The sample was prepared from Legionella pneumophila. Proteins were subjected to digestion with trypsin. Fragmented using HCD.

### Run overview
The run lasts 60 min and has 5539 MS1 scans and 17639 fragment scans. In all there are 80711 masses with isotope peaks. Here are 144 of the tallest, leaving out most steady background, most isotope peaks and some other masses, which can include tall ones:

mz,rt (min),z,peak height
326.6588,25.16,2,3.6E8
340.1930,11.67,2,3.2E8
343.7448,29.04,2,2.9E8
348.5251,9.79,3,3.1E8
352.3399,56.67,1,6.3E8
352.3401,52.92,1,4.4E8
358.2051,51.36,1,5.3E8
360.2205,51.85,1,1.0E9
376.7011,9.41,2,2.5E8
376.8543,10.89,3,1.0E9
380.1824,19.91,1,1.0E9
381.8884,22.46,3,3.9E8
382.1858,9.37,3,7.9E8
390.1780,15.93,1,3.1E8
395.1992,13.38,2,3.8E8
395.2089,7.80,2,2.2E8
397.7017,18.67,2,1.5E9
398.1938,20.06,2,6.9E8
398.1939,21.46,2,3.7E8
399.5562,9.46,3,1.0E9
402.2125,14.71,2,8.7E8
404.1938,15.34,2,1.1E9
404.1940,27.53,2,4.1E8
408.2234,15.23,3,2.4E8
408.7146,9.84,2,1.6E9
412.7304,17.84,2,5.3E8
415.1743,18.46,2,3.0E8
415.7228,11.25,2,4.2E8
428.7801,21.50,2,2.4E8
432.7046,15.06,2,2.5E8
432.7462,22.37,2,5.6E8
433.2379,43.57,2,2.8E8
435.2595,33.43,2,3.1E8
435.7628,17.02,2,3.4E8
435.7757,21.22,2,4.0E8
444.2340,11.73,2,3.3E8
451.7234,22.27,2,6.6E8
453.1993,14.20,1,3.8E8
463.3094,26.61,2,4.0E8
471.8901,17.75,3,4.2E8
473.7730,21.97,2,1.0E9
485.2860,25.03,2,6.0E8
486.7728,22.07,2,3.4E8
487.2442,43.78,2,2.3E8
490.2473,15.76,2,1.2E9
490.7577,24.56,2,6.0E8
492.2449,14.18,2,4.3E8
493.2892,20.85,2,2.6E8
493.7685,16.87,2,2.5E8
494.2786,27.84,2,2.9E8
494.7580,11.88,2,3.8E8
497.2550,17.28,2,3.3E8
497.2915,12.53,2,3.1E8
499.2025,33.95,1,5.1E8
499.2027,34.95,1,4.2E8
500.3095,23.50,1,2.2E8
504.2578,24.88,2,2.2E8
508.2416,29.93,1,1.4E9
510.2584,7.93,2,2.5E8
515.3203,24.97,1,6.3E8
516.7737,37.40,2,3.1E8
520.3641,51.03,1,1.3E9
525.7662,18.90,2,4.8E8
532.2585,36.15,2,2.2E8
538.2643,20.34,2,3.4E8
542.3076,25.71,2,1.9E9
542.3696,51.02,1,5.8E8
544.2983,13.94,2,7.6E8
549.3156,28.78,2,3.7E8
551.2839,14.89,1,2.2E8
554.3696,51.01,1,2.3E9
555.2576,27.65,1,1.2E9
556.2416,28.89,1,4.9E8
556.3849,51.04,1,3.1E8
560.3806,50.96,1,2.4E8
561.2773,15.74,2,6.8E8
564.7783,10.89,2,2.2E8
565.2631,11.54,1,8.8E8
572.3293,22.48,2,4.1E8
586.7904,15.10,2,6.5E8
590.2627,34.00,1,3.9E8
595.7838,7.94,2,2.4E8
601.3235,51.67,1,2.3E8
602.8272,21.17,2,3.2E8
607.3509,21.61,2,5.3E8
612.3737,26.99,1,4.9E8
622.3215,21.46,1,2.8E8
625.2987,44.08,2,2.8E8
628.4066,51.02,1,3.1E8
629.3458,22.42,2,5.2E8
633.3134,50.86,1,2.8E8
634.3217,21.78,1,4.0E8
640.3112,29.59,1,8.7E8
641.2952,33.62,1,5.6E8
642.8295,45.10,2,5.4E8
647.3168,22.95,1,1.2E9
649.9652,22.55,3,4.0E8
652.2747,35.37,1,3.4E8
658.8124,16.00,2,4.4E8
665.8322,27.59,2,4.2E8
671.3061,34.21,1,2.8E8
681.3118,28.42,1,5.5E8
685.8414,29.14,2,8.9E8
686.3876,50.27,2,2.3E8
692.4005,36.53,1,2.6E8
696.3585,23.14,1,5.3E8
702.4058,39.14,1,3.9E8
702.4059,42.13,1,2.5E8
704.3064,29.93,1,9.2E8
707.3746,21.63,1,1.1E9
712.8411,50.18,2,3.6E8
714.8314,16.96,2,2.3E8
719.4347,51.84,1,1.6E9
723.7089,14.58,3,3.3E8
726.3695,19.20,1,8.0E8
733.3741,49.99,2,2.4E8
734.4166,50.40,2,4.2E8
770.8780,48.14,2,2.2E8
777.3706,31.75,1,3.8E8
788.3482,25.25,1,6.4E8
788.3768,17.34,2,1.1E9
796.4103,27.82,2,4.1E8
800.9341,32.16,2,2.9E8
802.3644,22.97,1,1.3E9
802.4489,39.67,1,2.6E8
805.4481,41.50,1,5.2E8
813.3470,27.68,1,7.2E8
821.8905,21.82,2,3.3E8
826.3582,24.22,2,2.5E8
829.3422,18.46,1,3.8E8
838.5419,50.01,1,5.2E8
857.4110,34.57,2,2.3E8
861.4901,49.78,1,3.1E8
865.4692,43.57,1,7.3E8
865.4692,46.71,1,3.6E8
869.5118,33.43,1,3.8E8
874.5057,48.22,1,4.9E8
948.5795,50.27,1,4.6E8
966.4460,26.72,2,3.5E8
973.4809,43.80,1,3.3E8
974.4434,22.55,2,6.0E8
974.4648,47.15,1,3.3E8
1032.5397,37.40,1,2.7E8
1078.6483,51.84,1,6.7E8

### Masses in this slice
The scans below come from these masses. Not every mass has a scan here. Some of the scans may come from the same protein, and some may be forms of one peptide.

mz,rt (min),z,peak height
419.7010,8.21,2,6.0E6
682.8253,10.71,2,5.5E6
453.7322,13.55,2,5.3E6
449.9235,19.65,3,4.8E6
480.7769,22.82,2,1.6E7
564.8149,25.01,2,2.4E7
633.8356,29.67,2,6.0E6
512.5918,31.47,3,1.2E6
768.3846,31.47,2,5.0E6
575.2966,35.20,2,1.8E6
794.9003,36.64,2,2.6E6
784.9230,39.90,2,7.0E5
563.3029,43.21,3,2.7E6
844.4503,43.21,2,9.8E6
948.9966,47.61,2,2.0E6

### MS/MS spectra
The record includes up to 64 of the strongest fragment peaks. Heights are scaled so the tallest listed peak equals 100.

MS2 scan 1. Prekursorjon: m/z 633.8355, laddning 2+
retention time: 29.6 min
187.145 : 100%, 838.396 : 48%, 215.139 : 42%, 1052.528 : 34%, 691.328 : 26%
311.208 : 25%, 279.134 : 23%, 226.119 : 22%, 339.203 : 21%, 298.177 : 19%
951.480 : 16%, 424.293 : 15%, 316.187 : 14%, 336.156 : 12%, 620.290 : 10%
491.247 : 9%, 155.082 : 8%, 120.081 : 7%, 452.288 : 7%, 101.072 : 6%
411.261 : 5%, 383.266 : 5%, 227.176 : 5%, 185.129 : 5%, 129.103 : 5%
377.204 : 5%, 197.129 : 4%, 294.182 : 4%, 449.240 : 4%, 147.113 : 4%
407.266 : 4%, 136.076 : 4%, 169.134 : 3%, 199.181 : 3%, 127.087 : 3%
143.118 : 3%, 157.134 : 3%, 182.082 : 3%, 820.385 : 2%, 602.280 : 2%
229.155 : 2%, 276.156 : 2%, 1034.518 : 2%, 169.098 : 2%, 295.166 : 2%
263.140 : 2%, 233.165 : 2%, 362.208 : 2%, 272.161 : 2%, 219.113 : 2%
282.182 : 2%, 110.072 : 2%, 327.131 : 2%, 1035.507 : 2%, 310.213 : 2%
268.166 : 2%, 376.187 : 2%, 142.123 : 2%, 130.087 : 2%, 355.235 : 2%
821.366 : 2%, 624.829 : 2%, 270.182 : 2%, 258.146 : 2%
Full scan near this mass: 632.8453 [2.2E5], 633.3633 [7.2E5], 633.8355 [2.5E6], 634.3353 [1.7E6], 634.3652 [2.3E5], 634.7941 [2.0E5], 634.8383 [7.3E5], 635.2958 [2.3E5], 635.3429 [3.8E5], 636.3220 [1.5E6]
Ions assigned: 147.11 [y1], 276.16 [y2], 377.20 [y3], 491.25 [y4], 620.29 [y5], 691.33 [y6], 838.40 [y7], 951.48 [y8], 1052.53 [y9], 215.14 [b2], 316.19 [b3], 129.10 [y1-H2O], 130.09 [y1-NH3], 258.15 [y2-H2O], 602.28 [y5-H2O], 820.39 [y7-H2O], 821.37 [y7-NH3], 1034.52 [y9-H2O], 1035.51 [y9-NH3], 197.13 [b2-H2O], 298.18 [b3-H2O], 411.26 [b4-H2O], 187.15 [a2], 624.83 [precursor-H2O 2+], 219.11 [internal-FA], 362.21 [internal-TLF], 120.08 [imm F]
Possible identities:
1) TLTLFAENTEK: secure
From: Signal peptide peptidase SppA (Protease IV) (lpg0855, Q5ZX77)

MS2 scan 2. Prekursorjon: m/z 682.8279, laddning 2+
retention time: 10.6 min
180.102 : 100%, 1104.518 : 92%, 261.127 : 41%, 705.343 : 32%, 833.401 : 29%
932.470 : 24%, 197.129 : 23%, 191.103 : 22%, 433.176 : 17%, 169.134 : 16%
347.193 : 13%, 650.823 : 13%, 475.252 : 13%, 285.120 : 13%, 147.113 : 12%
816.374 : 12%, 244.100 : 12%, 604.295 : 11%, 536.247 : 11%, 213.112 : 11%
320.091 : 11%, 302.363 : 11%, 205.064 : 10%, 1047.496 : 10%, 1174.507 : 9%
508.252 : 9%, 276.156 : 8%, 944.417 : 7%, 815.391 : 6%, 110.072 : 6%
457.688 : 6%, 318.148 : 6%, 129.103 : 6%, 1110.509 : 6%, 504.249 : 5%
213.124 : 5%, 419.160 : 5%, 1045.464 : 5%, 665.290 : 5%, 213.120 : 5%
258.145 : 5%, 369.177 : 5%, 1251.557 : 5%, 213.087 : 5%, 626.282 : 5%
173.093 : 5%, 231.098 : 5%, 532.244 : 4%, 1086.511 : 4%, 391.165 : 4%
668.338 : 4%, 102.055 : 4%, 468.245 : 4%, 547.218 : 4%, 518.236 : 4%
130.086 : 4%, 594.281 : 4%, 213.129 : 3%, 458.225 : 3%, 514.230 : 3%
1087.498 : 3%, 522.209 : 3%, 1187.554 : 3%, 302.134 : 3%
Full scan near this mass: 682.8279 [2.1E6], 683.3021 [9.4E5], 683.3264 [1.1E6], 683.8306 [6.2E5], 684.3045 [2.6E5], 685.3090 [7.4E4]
Ions assigned: 147.11 [y1], 276.16 [y2], 347.19 [y3], 475.25 [y4], 604.30 [y5], 705.34 [y6], 833.40 [y7], 932.47 [y8], 1047.50 [y9], 1104.52 [y10], 1251.56 [y11], 626.28 [y11 2+], 261.13 [b2], 318.15 [b3], 433.18 [b4], 532.24 [b5], 129.10 [y1-H2O], 130.09 [y1-NH3], 258.15 [y2-H2O], 458.23 [y4-NH3], 815.39 [y7-H2O], 816.37 [y7-NH3], 1086.51 [y10-H2O], 1087.50 [y10-NH3], 1187.55 [y11-CH4SO], 594.28 [y11-CH4SO 2+], 197.13 [b2-CH4SO], 369.18 [b4-CH4SO], 468.25 [b5-CH4SO], 514.23 [b5-H2O], 504.25 [a5], 650.82 [precursor-CH4SO 2+], 205.06 [internal-M(ox)G], 213.09 [internal-TE-H2O], 231.10 [internal-TE], 320.09 [internal-M(ox)GD], 419.16 [internal-M(ox)GDV], 102.06 [imm E]
Possible identities:
1) LM(ox)GDVQTEQAEK: probable
From: BON domain-containing protein (O6C86_11115, A0AAQ2I4W9)

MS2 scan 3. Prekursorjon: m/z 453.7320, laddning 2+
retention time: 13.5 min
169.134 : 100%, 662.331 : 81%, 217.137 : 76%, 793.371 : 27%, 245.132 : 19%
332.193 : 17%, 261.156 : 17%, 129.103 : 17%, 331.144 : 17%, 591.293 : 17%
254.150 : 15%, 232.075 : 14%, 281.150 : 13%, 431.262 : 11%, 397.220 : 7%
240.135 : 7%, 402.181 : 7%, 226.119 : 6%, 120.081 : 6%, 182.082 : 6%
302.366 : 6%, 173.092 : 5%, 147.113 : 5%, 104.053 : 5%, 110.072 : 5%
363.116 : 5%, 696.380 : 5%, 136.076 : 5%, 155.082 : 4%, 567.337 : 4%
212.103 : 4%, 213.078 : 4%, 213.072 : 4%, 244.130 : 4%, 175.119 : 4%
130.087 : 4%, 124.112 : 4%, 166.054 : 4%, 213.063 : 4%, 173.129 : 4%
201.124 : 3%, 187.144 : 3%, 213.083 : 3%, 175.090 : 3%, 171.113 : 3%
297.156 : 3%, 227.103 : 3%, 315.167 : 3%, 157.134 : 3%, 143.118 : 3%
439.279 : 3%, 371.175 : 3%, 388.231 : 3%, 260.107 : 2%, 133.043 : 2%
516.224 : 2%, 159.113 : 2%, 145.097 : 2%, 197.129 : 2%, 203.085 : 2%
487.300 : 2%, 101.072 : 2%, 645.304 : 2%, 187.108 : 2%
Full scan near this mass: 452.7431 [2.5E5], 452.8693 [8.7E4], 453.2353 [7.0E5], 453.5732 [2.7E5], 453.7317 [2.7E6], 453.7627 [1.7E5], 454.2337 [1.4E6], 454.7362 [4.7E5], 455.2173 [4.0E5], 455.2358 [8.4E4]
Ions assigned: 147.11 [y1], 261.16 [y2], 332.19 [y3], 431.26 [y4], 591.29 [y5], 662.33 [y6], 793.37 [y7], 245.13 [b2], 129.10 [y1-H2O], 130.09 [y1-NH3], 244.13 [y2-NH3], 315.17 [y3-NH3], 645.30 [y6-NH3], 217.14 [a2], 143.12 [internal-VA-CO], 171.11 [internal-VA], 175.09 [internal-MA-CO], 203.09 [internal-MA], 232.08 [internal-AC(cam)], 260.11 [internal-C(cam)V], 331.14 [internal-AC(cam)V], 363.12 [internal-MAC(cam)], 402.18 [internal-AC(cam)VA], 104.05 [imm M], 133.04 [imm C(cam)]
Possible identities:
1) LMAC(cam)VANK: secure
From: Signal peptide peptidase SppA (Protease IV) (lpg0855, Q5ZX77)

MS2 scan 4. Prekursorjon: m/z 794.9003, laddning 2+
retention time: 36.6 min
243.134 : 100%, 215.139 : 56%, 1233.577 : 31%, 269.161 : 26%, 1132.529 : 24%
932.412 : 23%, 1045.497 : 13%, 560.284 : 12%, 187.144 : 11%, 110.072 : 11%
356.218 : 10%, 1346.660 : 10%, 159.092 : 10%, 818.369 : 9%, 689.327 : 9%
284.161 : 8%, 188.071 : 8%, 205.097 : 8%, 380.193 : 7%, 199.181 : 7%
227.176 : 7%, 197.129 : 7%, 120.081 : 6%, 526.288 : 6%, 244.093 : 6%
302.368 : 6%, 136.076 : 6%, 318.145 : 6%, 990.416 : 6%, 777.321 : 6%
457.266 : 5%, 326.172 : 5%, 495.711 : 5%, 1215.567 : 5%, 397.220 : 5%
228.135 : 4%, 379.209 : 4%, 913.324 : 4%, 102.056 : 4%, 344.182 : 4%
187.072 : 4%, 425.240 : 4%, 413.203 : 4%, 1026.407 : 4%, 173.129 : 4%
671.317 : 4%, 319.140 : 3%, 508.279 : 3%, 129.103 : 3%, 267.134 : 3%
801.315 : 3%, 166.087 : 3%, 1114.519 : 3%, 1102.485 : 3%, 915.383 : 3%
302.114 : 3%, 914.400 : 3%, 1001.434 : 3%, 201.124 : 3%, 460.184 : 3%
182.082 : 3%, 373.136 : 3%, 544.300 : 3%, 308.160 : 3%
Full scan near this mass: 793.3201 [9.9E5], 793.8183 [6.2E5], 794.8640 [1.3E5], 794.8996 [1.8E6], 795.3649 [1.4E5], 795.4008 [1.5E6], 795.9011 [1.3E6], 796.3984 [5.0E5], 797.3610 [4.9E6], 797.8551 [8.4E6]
Ions assigned: 269.16 [y2], 397.22 [y3], 560.28 [y4], 689.33 [y5], 818.37 [y6], 932.41 [y7], 1045.50 [y8], 1132.53 [y9], 1233.58 [y10], 1346.66 [y11], 243.13 [b2], 356.22 [b3], 457.27 [b4], 544.30 [b5], 379.21 [y3-H2O], 380.19 [y3-NH3], 671.32 [y5-H2O], 914.40 [y7-H2O], 915.38 [y7-NH3], 1114.52 [y9-H2O], 1215.57 [y10-H2O], 526.29 [b5-H2O], 215.14 [a2], 173.13 [internal-SL-CO], 201.12 [internal-SL], 228.14 [internal-LN], 244.09 [internal-NE], 326.17 [internal-EIT-H2O], 344.18 [internal-EIT], 373.14 [internal-NEE], 102.06 [imm E], 110.07 [imm H], 136.08 [imm Y]
Possible identities:
1) LEITSLNEEYQHL: secure
From: Signal peptide peptidase SppA (Protease IV) (lpg0855, Q5ZX77)

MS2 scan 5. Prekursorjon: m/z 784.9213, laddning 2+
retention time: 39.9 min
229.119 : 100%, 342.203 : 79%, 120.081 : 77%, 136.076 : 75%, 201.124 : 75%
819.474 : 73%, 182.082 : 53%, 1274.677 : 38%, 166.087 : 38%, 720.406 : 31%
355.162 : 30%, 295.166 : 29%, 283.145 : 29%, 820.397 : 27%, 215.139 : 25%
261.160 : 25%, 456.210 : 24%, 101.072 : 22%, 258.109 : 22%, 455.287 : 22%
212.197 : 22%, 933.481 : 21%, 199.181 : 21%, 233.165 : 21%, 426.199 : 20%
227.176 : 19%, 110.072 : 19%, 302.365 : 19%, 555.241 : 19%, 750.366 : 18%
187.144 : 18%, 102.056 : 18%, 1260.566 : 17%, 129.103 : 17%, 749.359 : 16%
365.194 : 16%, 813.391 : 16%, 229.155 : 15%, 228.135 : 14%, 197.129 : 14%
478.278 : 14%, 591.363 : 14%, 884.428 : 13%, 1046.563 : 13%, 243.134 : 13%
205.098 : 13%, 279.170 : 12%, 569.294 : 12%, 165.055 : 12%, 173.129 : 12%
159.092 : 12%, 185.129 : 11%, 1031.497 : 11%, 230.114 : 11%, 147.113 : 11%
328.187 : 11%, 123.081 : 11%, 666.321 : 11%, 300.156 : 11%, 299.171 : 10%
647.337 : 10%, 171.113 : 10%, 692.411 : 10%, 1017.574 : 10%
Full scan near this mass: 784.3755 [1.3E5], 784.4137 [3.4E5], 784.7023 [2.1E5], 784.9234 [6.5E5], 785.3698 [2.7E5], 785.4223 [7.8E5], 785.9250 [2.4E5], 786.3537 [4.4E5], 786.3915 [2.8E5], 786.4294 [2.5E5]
Ions assigned: 182.08 [y1], 295.17 [y2], 750.37 [y6], 229.12 [b2], 342.20 [b3], 455.29 [b4], 720.41 [b7], 819.47 [b8], 1017.57 [b10], 1274.68 [b12], 201.12 [a2], 692.41 [a7], 185.13 [internal-IA], 197.13 [internal-VP], 199.18 [internal-IL-CO], 215.14 [internal-EL-CO], 227.18 [internal-IL], 230.11 [internal-TQ], 243.13 [internal-EL], 258.11 [internal-QE], 365.19 [internal-AGHV], 456.21 [internal-PTQE], 569.29 [internal-PTQEL], 101.07 [imm Q], 102.06 [imm E], 110.07 [imm H], 136.08 [imm Y]
Possible identities:
1) DILIAGHVPTQELY: secure
From: BON domain-containing protein (O6C86_11115, A0AAQ2I4W9)

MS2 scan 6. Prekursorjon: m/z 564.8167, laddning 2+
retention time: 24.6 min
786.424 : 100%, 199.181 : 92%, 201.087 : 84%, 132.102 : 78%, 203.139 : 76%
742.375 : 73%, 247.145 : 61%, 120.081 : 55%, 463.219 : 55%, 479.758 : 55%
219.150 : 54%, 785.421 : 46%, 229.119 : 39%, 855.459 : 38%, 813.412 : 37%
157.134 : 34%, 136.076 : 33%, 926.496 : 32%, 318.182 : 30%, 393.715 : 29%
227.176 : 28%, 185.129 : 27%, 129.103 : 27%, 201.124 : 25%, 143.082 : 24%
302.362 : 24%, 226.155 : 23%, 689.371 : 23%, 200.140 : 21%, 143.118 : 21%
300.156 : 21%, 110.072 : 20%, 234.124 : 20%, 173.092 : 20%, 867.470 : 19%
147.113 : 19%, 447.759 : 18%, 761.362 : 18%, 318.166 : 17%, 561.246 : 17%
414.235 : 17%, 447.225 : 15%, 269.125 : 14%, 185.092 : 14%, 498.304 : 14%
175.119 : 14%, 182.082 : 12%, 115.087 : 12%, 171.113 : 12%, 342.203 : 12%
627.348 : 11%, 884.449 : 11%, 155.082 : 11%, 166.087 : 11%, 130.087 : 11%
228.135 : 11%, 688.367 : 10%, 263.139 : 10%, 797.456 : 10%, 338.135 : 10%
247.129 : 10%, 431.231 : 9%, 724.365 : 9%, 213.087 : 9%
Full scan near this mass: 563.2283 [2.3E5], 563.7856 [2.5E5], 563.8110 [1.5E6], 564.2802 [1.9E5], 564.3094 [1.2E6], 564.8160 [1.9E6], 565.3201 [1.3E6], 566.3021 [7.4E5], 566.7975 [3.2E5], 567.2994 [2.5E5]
Ions assigned: 132.10 [y1], 203.14 [y2], 185.13 [b2], 498.30 [b5], 627.35 [b6], 742.38 [b7], 855.46 [b8], 926.50 [b9], 724.37 [b7-H2O], 157.13 [a2], 300.16 [internal-DIA]
Possible identities:
1) IANKAEDIAAL: secure
From: Putative phosphate transport regulator (NCTC12000_00718, A0A129EV21)

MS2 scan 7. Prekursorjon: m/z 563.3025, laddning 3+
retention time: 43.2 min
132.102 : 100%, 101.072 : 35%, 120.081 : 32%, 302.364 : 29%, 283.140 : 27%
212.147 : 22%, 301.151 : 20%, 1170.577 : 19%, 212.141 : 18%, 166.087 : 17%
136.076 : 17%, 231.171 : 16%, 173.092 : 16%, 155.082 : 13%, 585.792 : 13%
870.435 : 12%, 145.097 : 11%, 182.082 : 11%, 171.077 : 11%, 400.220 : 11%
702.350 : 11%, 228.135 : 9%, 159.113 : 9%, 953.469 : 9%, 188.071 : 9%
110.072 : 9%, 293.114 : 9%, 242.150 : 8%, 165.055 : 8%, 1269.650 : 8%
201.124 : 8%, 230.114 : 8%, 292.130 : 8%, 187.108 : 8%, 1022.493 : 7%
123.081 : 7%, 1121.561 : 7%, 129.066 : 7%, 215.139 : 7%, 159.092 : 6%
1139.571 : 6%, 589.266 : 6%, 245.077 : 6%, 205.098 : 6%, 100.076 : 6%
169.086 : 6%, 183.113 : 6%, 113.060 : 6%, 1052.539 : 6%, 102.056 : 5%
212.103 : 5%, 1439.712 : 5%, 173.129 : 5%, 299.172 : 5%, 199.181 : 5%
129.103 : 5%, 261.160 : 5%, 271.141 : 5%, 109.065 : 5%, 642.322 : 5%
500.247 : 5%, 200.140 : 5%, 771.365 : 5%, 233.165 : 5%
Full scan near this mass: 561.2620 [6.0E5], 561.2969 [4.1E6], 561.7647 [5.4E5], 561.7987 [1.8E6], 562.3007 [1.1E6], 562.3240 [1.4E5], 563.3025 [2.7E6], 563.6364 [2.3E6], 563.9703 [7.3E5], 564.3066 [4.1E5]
Ions assigned: 132.10 [y1], 231.17 [y2], 173.09 [b2], 301.15 [b3], 400.22 [b4], 1170.58 [b10], 585.79 [b10 2+], 1269.65 [b11], 155.08 [b2-H2O], 283.14 [b3-H2O], 1439.71 [b13-H2O], 145.10 [a2], 500.25 [internal-RDEV], 101.07 [imm Q], 102.06 [imm E]
Possible identities:
1) ATQVEQLRDEVTSVL: secure
From: Signal peptide peptidase SppA (Protease IV) (lpg0855, Q5ZX77)

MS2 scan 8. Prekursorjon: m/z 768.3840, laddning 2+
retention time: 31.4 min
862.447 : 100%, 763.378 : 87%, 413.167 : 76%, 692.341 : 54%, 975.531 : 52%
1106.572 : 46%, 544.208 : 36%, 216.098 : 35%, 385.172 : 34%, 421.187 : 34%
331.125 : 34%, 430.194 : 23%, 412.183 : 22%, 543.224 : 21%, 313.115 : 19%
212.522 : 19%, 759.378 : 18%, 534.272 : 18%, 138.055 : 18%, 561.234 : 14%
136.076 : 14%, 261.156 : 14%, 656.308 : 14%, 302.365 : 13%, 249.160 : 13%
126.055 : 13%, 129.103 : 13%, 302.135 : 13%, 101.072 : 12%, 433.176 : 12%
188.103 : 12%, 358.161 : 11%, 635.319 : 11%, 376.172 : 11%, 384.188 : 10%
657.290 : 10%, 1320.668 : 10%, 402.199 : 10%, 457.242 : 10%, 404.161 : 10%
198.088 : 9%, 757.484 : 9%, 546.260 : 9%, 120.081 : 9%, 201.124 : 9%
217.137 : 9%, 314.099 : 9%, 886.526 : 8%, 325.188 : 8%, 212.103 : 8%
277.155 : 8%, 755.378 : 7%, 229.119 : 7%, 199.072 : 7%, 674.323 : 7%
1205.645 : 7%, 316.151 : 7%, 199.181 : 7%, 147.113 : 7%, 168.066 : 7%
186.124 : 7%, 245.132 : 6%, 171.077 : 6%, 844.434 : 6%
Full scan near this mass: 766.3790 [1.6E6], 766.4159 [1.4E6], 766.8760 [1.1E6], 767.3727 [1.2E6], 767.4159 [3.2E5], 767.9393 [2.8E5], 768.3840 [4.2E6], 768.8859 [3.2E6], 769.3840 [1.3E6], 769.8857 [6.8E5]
Ions assigned: 147.11 [y1], 261.16 [y2], 421.19 [y3], 534.27 [y4], 635.32 [y5], 692.34 [y6], 763.38 [y7], 862.45 [y8], 975.53 [y9], 1106.57 [y10], 1205.65 [y11], 1320.67 [y12], 216.10 [b2], 331.13 [b3], 430.19 [b4], 561.23 [b5], 674.32 [b6], 129.10 [y1-H2O], 404.16 [y3-NH3], 198.09 [b2-H2O], 199.07 [b2-NH3], 313.12 [b3-H2O], 314.10 [b3-NH3], 412.18 [b4-H2O], 413.17 [b4-NH3], 543.22 [b5-H2O], 544.21 [b5-NH3], 656.31 [b6-H2O], 657.29 [b6-NH3], 755.38 [b7-H2O], 101.07 [a1], 188.10 [a2], 402.20 [a4], 759.38 [precursor-H2O 2+], 217.14 [internal-MI-CO], 245.13 [internal-MI], 302.14 [internal-SDV], 433.18 [internal-SDVM]
Possible identities:
1) QSDVMIVAGTLC(cam)NK: secure
From: NADH-quinone oxidoreductase subunit B (nuoB, Q5ZRT9)

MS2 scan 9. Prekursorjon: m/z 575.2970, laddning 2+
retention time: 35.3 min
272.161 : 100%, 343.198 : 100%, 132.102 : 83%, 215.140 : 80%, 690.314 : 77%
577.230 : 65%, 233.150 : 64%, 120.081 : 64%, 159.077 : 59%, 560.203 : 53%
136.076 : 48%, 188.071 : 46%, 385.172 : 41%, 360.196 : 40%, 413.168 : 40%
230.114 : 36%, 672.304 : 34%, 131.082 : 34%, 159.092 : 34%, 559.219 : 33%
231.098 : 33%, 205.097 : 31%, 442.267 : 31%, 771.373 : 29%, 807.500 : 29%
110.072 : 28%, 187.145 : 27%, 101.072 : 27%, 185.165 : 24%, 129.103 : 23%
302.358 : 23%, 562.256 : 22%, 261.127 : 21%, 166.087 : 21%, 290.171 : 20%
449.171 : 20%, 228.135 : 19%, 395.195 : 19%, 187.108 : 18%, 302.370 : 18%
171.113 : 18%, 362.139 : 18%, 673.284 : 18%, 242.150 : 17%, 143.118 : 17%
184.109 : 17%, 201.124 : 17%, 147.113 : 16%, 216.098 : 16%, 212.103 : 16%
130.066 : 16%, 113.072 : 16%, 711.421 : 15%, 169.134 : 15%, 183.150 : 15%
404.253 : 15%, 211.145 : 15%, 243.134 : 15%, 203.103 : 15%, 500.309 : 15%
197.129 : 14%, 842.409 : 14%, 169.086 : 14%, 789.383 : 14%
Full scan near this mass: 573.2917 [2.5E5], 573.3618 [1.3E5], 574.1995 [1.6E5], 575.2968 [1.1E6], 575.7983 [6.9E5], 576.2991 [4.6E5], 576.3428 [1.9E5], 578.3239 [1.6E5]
Ions assigned: 132.10 [y1], 233.15 [y2], 290.17 [y3], 216.10 [b2], 577.23 [b5], 690.31 [b6], 789.38 [b7], 215.14 [y2-H2O], 272.16 [y3-H2O], 343.20 [y4-H2O], 442.27 [y5-H2O], 413.17 [b4-NH3], 559.22 [b5-H2O], 560.20 [b5-NH3], 672.30 [b6-H2O], 673.28 [b6-NH3], 771.37 [b7-H2O], 842.41 [b8-H2O], 101.07 [a1], 131.08 [internal-GT-CO], 143.12 [internal-VA-CO], 159.08 [internal-GT], 171.11 [internal-VA], 212.10 [internal-AGT-H2O], 228.14 [internal-VAG], 230.11 [internal-AGT], 261.13 [internal-M(ox)I], 360.20 [internal-VM(ox)I], 362.14 [internal-DVM(ox)], 449.17 [internal-SDVM(ox)]
Possible identities:
1) QSDVM(ox)IVAGTL: secure
From: NADH-quinone oxidoreductase subunit B (nuoB, Q5ZRT9)

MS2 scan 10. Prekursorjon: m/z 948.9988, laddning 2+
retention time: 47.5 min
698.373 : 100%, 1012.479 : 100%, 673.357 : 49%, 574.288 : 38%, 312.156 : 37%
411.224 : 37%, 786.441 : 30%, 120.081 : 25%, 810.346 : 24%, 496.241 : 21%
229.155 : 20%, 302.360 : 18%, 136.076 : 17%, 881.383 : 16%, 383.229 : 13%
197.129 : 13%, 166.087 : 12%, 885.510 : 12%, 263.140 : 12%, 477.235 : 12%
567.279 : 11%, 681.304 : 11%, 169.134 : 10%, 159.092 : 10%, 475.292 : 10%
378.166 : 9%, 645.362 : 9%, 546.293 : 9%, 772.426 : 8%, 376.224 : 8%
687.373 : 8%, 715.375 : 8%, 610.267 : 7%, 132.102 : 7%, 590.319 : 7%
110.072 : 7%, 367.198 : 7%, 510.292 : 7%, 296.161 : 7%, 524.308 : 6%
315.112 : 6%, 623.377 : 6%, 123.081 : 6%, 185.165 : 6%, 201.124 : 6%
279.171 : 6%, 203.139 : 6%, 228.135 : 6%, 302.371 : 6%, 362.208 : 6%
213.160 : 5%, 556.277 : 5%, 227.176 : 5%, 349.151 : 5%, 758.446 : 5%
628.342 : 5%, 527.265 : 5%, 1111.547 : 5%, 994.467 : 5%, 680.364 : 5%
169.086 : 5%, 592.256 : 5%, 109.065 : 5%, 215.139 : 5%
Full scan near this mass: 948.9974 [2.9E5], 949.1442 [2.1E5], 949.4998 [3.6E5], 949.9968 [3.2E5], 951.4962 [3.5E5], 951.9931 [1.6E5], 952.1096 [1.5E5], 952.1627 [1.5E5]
Ions assigned: 132.10 [y1], 203.14 [y2], 698.37 [y7], 1012.48 [y10], 1111.55 [y11], 213.16 [b2], 524.31 [b5], 623.38 [b6], 786.44 [b7], 885.51 [b8], 680.36 [y7-H2O], 994.47 [y10-H2O], 185.17 [a2], 758.45 [a7], 296.16 [internal-PPT], 312.16 [internal-PVD], 315.11 [internal-PGC(cam)], 362.21 [internal-VYV], 367.20 [internal-PPTA], 378.17 [internal-DVY], 411.22 [internal-VPVD], 477.24 [internal-VDVY], 496.24 [internal-PPTAE], 567.28 [internal-PPTAEA], 574.29 [internal-PVDVY], 610.27 [internal-PGC(cam)PPT], 673.36 [internal-PVDVYV], 136.08 [imm Y]
Possible identities:
1) IVPVDVYVPGC(cam)PPTAEAL: probable
From: NADH-quinone oxidoreductase subunit B (nuoB, Q5ZRT9)

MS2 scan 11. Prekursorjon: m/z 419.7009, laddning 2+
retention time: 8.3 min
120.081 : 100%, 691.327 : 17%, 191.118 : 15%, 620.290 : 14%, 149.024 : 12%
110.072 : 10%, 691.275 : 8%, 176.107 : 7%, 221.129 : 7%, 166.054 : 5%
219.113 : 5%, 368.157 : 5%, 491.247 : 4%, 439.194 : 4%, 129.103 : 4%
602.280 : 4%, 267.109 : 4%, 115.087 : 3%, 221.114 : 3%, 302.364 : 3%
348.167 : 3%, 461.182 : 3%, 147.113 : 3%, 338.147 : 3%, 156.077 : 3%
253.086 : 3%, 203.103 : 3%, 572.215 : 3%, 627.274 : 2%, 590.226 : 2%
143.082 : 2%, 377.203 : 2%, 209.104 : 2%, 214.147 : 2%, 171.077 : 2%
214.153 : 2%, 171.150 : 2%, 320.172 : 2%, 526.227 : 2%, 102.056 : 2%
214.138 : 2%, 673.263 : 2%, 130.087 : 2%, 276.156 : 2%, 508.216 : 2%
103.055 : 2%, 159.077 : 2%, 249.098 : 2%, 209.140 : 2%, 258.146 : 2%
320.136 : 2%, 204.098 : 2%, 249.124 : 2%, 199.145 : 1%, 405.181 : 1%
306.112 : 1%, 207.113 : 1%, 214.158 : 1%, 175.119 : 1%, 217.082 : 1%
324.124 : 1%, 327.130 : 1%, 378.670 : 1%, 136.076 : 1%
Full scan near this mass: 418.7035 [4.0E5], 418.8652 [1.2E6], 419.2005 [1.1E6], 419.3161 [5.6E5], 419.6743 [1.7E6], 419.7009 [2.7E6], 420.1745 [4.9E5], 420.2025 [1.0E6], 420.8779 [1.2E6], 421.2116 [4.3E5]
Compared with scan 1, this peptide measures about 428.27 Da lighter. Shared peaks include scan 1's y1, y2, y3, y4, y5 and y6.
Ions assigned: 147.11 [y1], 276.16 [y2], 377.20 [y3], 491.25 [y4], 620.29 [y5], 691.33 [y6], 219.11 [b2], 129.10 [y1-H2O], 130.09 [y1-NH3], 258.15 [y2-H2O], 602.28 [y5-H2O], 191.12 [a2], 102.06 [imm E], 120.08 [imm F]
Possible identities:
1) FAENTEK: secure
From: Signal peptide peptidase SppA (Protease IV) (lpg0855, Q5ZX77)

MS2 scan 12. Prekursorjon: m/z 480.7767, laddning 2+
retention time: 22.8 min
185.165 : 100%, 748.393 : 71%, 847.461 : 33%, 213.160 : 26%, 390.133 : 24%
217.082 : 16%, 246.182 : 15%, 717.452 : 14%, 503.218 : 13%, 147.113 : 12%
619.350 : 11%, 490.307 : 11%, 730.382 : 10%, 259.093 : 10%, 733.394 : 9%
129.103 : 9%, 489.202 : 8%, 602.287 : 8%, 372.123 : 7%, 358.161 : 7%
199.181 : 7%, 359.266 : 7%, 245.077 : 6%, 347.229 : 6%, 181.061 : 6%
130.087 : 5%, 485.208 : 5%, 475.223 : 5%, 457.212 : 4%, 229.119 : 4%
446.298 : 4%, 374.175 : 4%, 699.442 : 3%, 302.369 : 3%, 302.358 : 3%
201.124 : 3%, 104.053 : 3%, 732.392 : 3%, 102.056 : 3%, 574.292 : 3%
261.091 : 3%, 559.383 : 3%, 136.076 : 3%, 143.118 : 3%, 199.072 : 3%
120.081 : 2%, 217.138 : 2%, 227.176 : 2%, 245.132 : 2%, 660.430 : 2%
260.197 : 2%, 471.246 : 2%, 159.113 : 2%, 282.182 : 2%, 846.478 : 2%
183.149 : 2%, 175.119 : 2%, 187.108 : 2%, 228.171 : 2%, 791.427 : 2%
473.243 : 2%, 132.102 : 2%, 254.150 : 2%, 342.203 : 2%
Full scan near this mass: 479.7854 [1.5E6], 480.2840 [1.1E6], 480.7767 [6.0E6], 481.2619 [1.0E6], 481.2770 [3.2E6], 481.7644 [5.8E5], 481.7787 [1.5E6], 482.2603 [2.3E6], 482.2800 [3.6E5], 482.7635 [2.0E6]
Ions assigned: 147.11 [y1], 246.18 [y2], 359.27 [y3], 490.31 [y4], 619.35 [y5], 748.39 [y6], 847.46 [y7], 213.16 [b2], 342.20 [b3], 471.25 [b4], 602.29 [b5], 129.10 [y1-H2O], 130.09 [y1-NH3], 228.17 [y2-H2O], 730.38 [y6-H2O], 185.17 [a2], 574.29 [a5], 201.12 [internal-VE-CO], 217.14 [internal-MI-CO], 229.12 [internal-VE], 245.13 [internal-MI], 259.09 [internal-EE], 261.09 [internal-EM], 358.16 [internal-VEE], 372.12 [internal-EEM-H2O], 374.18 [internal-EMI], 390.13 [internal-EEM], 473.24 [internal-EMIV], 489.20 [internal-VEEM], 503.22 [internal-EEMI], 102.06 [imm E], 104.05 [imm M]
Possible identities:
1) IVEEMIVK: secure
From: Putative phosphate transport regulator (NCTC12000_00718, A0A129EV21)

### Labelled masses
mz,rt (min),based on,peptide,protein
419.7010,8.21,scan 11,FAENTEK,Signal peptide peptidase SppA (Protease IV) (Q5ZX77)
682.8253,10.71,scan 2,LM(ox)GDVQTEQAEK,BON domain-containing protein (A0AAQ2I4W9)
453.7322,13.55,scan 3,LMAC(cam)VANK,Signal peptide peptidase SppA (Protease IV) (Q5ZX77)
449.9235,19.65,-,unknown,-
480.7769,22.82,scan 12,IVEEMIVK,Putative phosphate transport regulator (A0A129EV21)
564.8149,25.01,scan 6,IANKAEDIAAL,Putative phosphate transport regulator (A0A129EV21)
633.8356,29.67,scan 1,TLTLFAENTEK,Signal peptide peptidase SppA (Protease IV) (Q5ZX77)
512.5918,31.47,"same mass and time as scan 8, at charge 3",QSDVMIVAGTLC(cam)NK,nuoB
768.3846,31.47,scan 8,QSDVMIVAGTLC(cam)NK,nuoB
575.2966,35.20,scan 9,QSDVM(ox)IVAGTL,nuoB
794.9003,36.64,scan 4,LEITSLNEEYQHL,Signal peptide peptidase SppA (Protease IV) (Q5ZX77)
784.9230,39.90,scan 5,DILIAGHVPTQELY,BON domain-containing protein (A0AAQ2I4W9)
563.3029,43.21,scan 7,ATQVEQLRDEVTSVL,Signal peptide peptidase SppA (Protease IV) (Q5ZX77)
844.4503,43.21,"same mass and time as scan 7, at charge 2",ATQVEQLRDEVTSVL,Signal peptide peptidase SppA (Protease IV) (Q5ZX77)
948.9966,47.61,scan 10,IVPVDVYVPGC(cam)PPTAEAL,nuoB

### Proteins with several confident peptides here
- Scans 1, 3, 4, 7 and 11: 5 peptides of Signal peptide peptidase SppA (Protease IV) (lpg0855, Q5ZX77). These scans cover residues 54-66, 103-117, 171-178 and 221-231 of its 326 residues.
- Scans 2 and 5: 2 peptides of BON domain-containing protein (O6C86_11115, A0AAQ2I4W9). These scans cover residues 76-89 and 154-165 of its 195 residues.
- Scans 6 and 12: 2 peptides of Putative phosphate transport regulator (NCTC12000_00718, A0A129EV21). These scans cover residues 93-103 and 155-162 of its 223 residues.
- Scans 8, 9 and 10: 3 peptides of NADH-quinone oxidoreductase subunit B (nuoB, Q5ZRT9). These scans cover residues 65-78 and 122-139 of its 158 residues.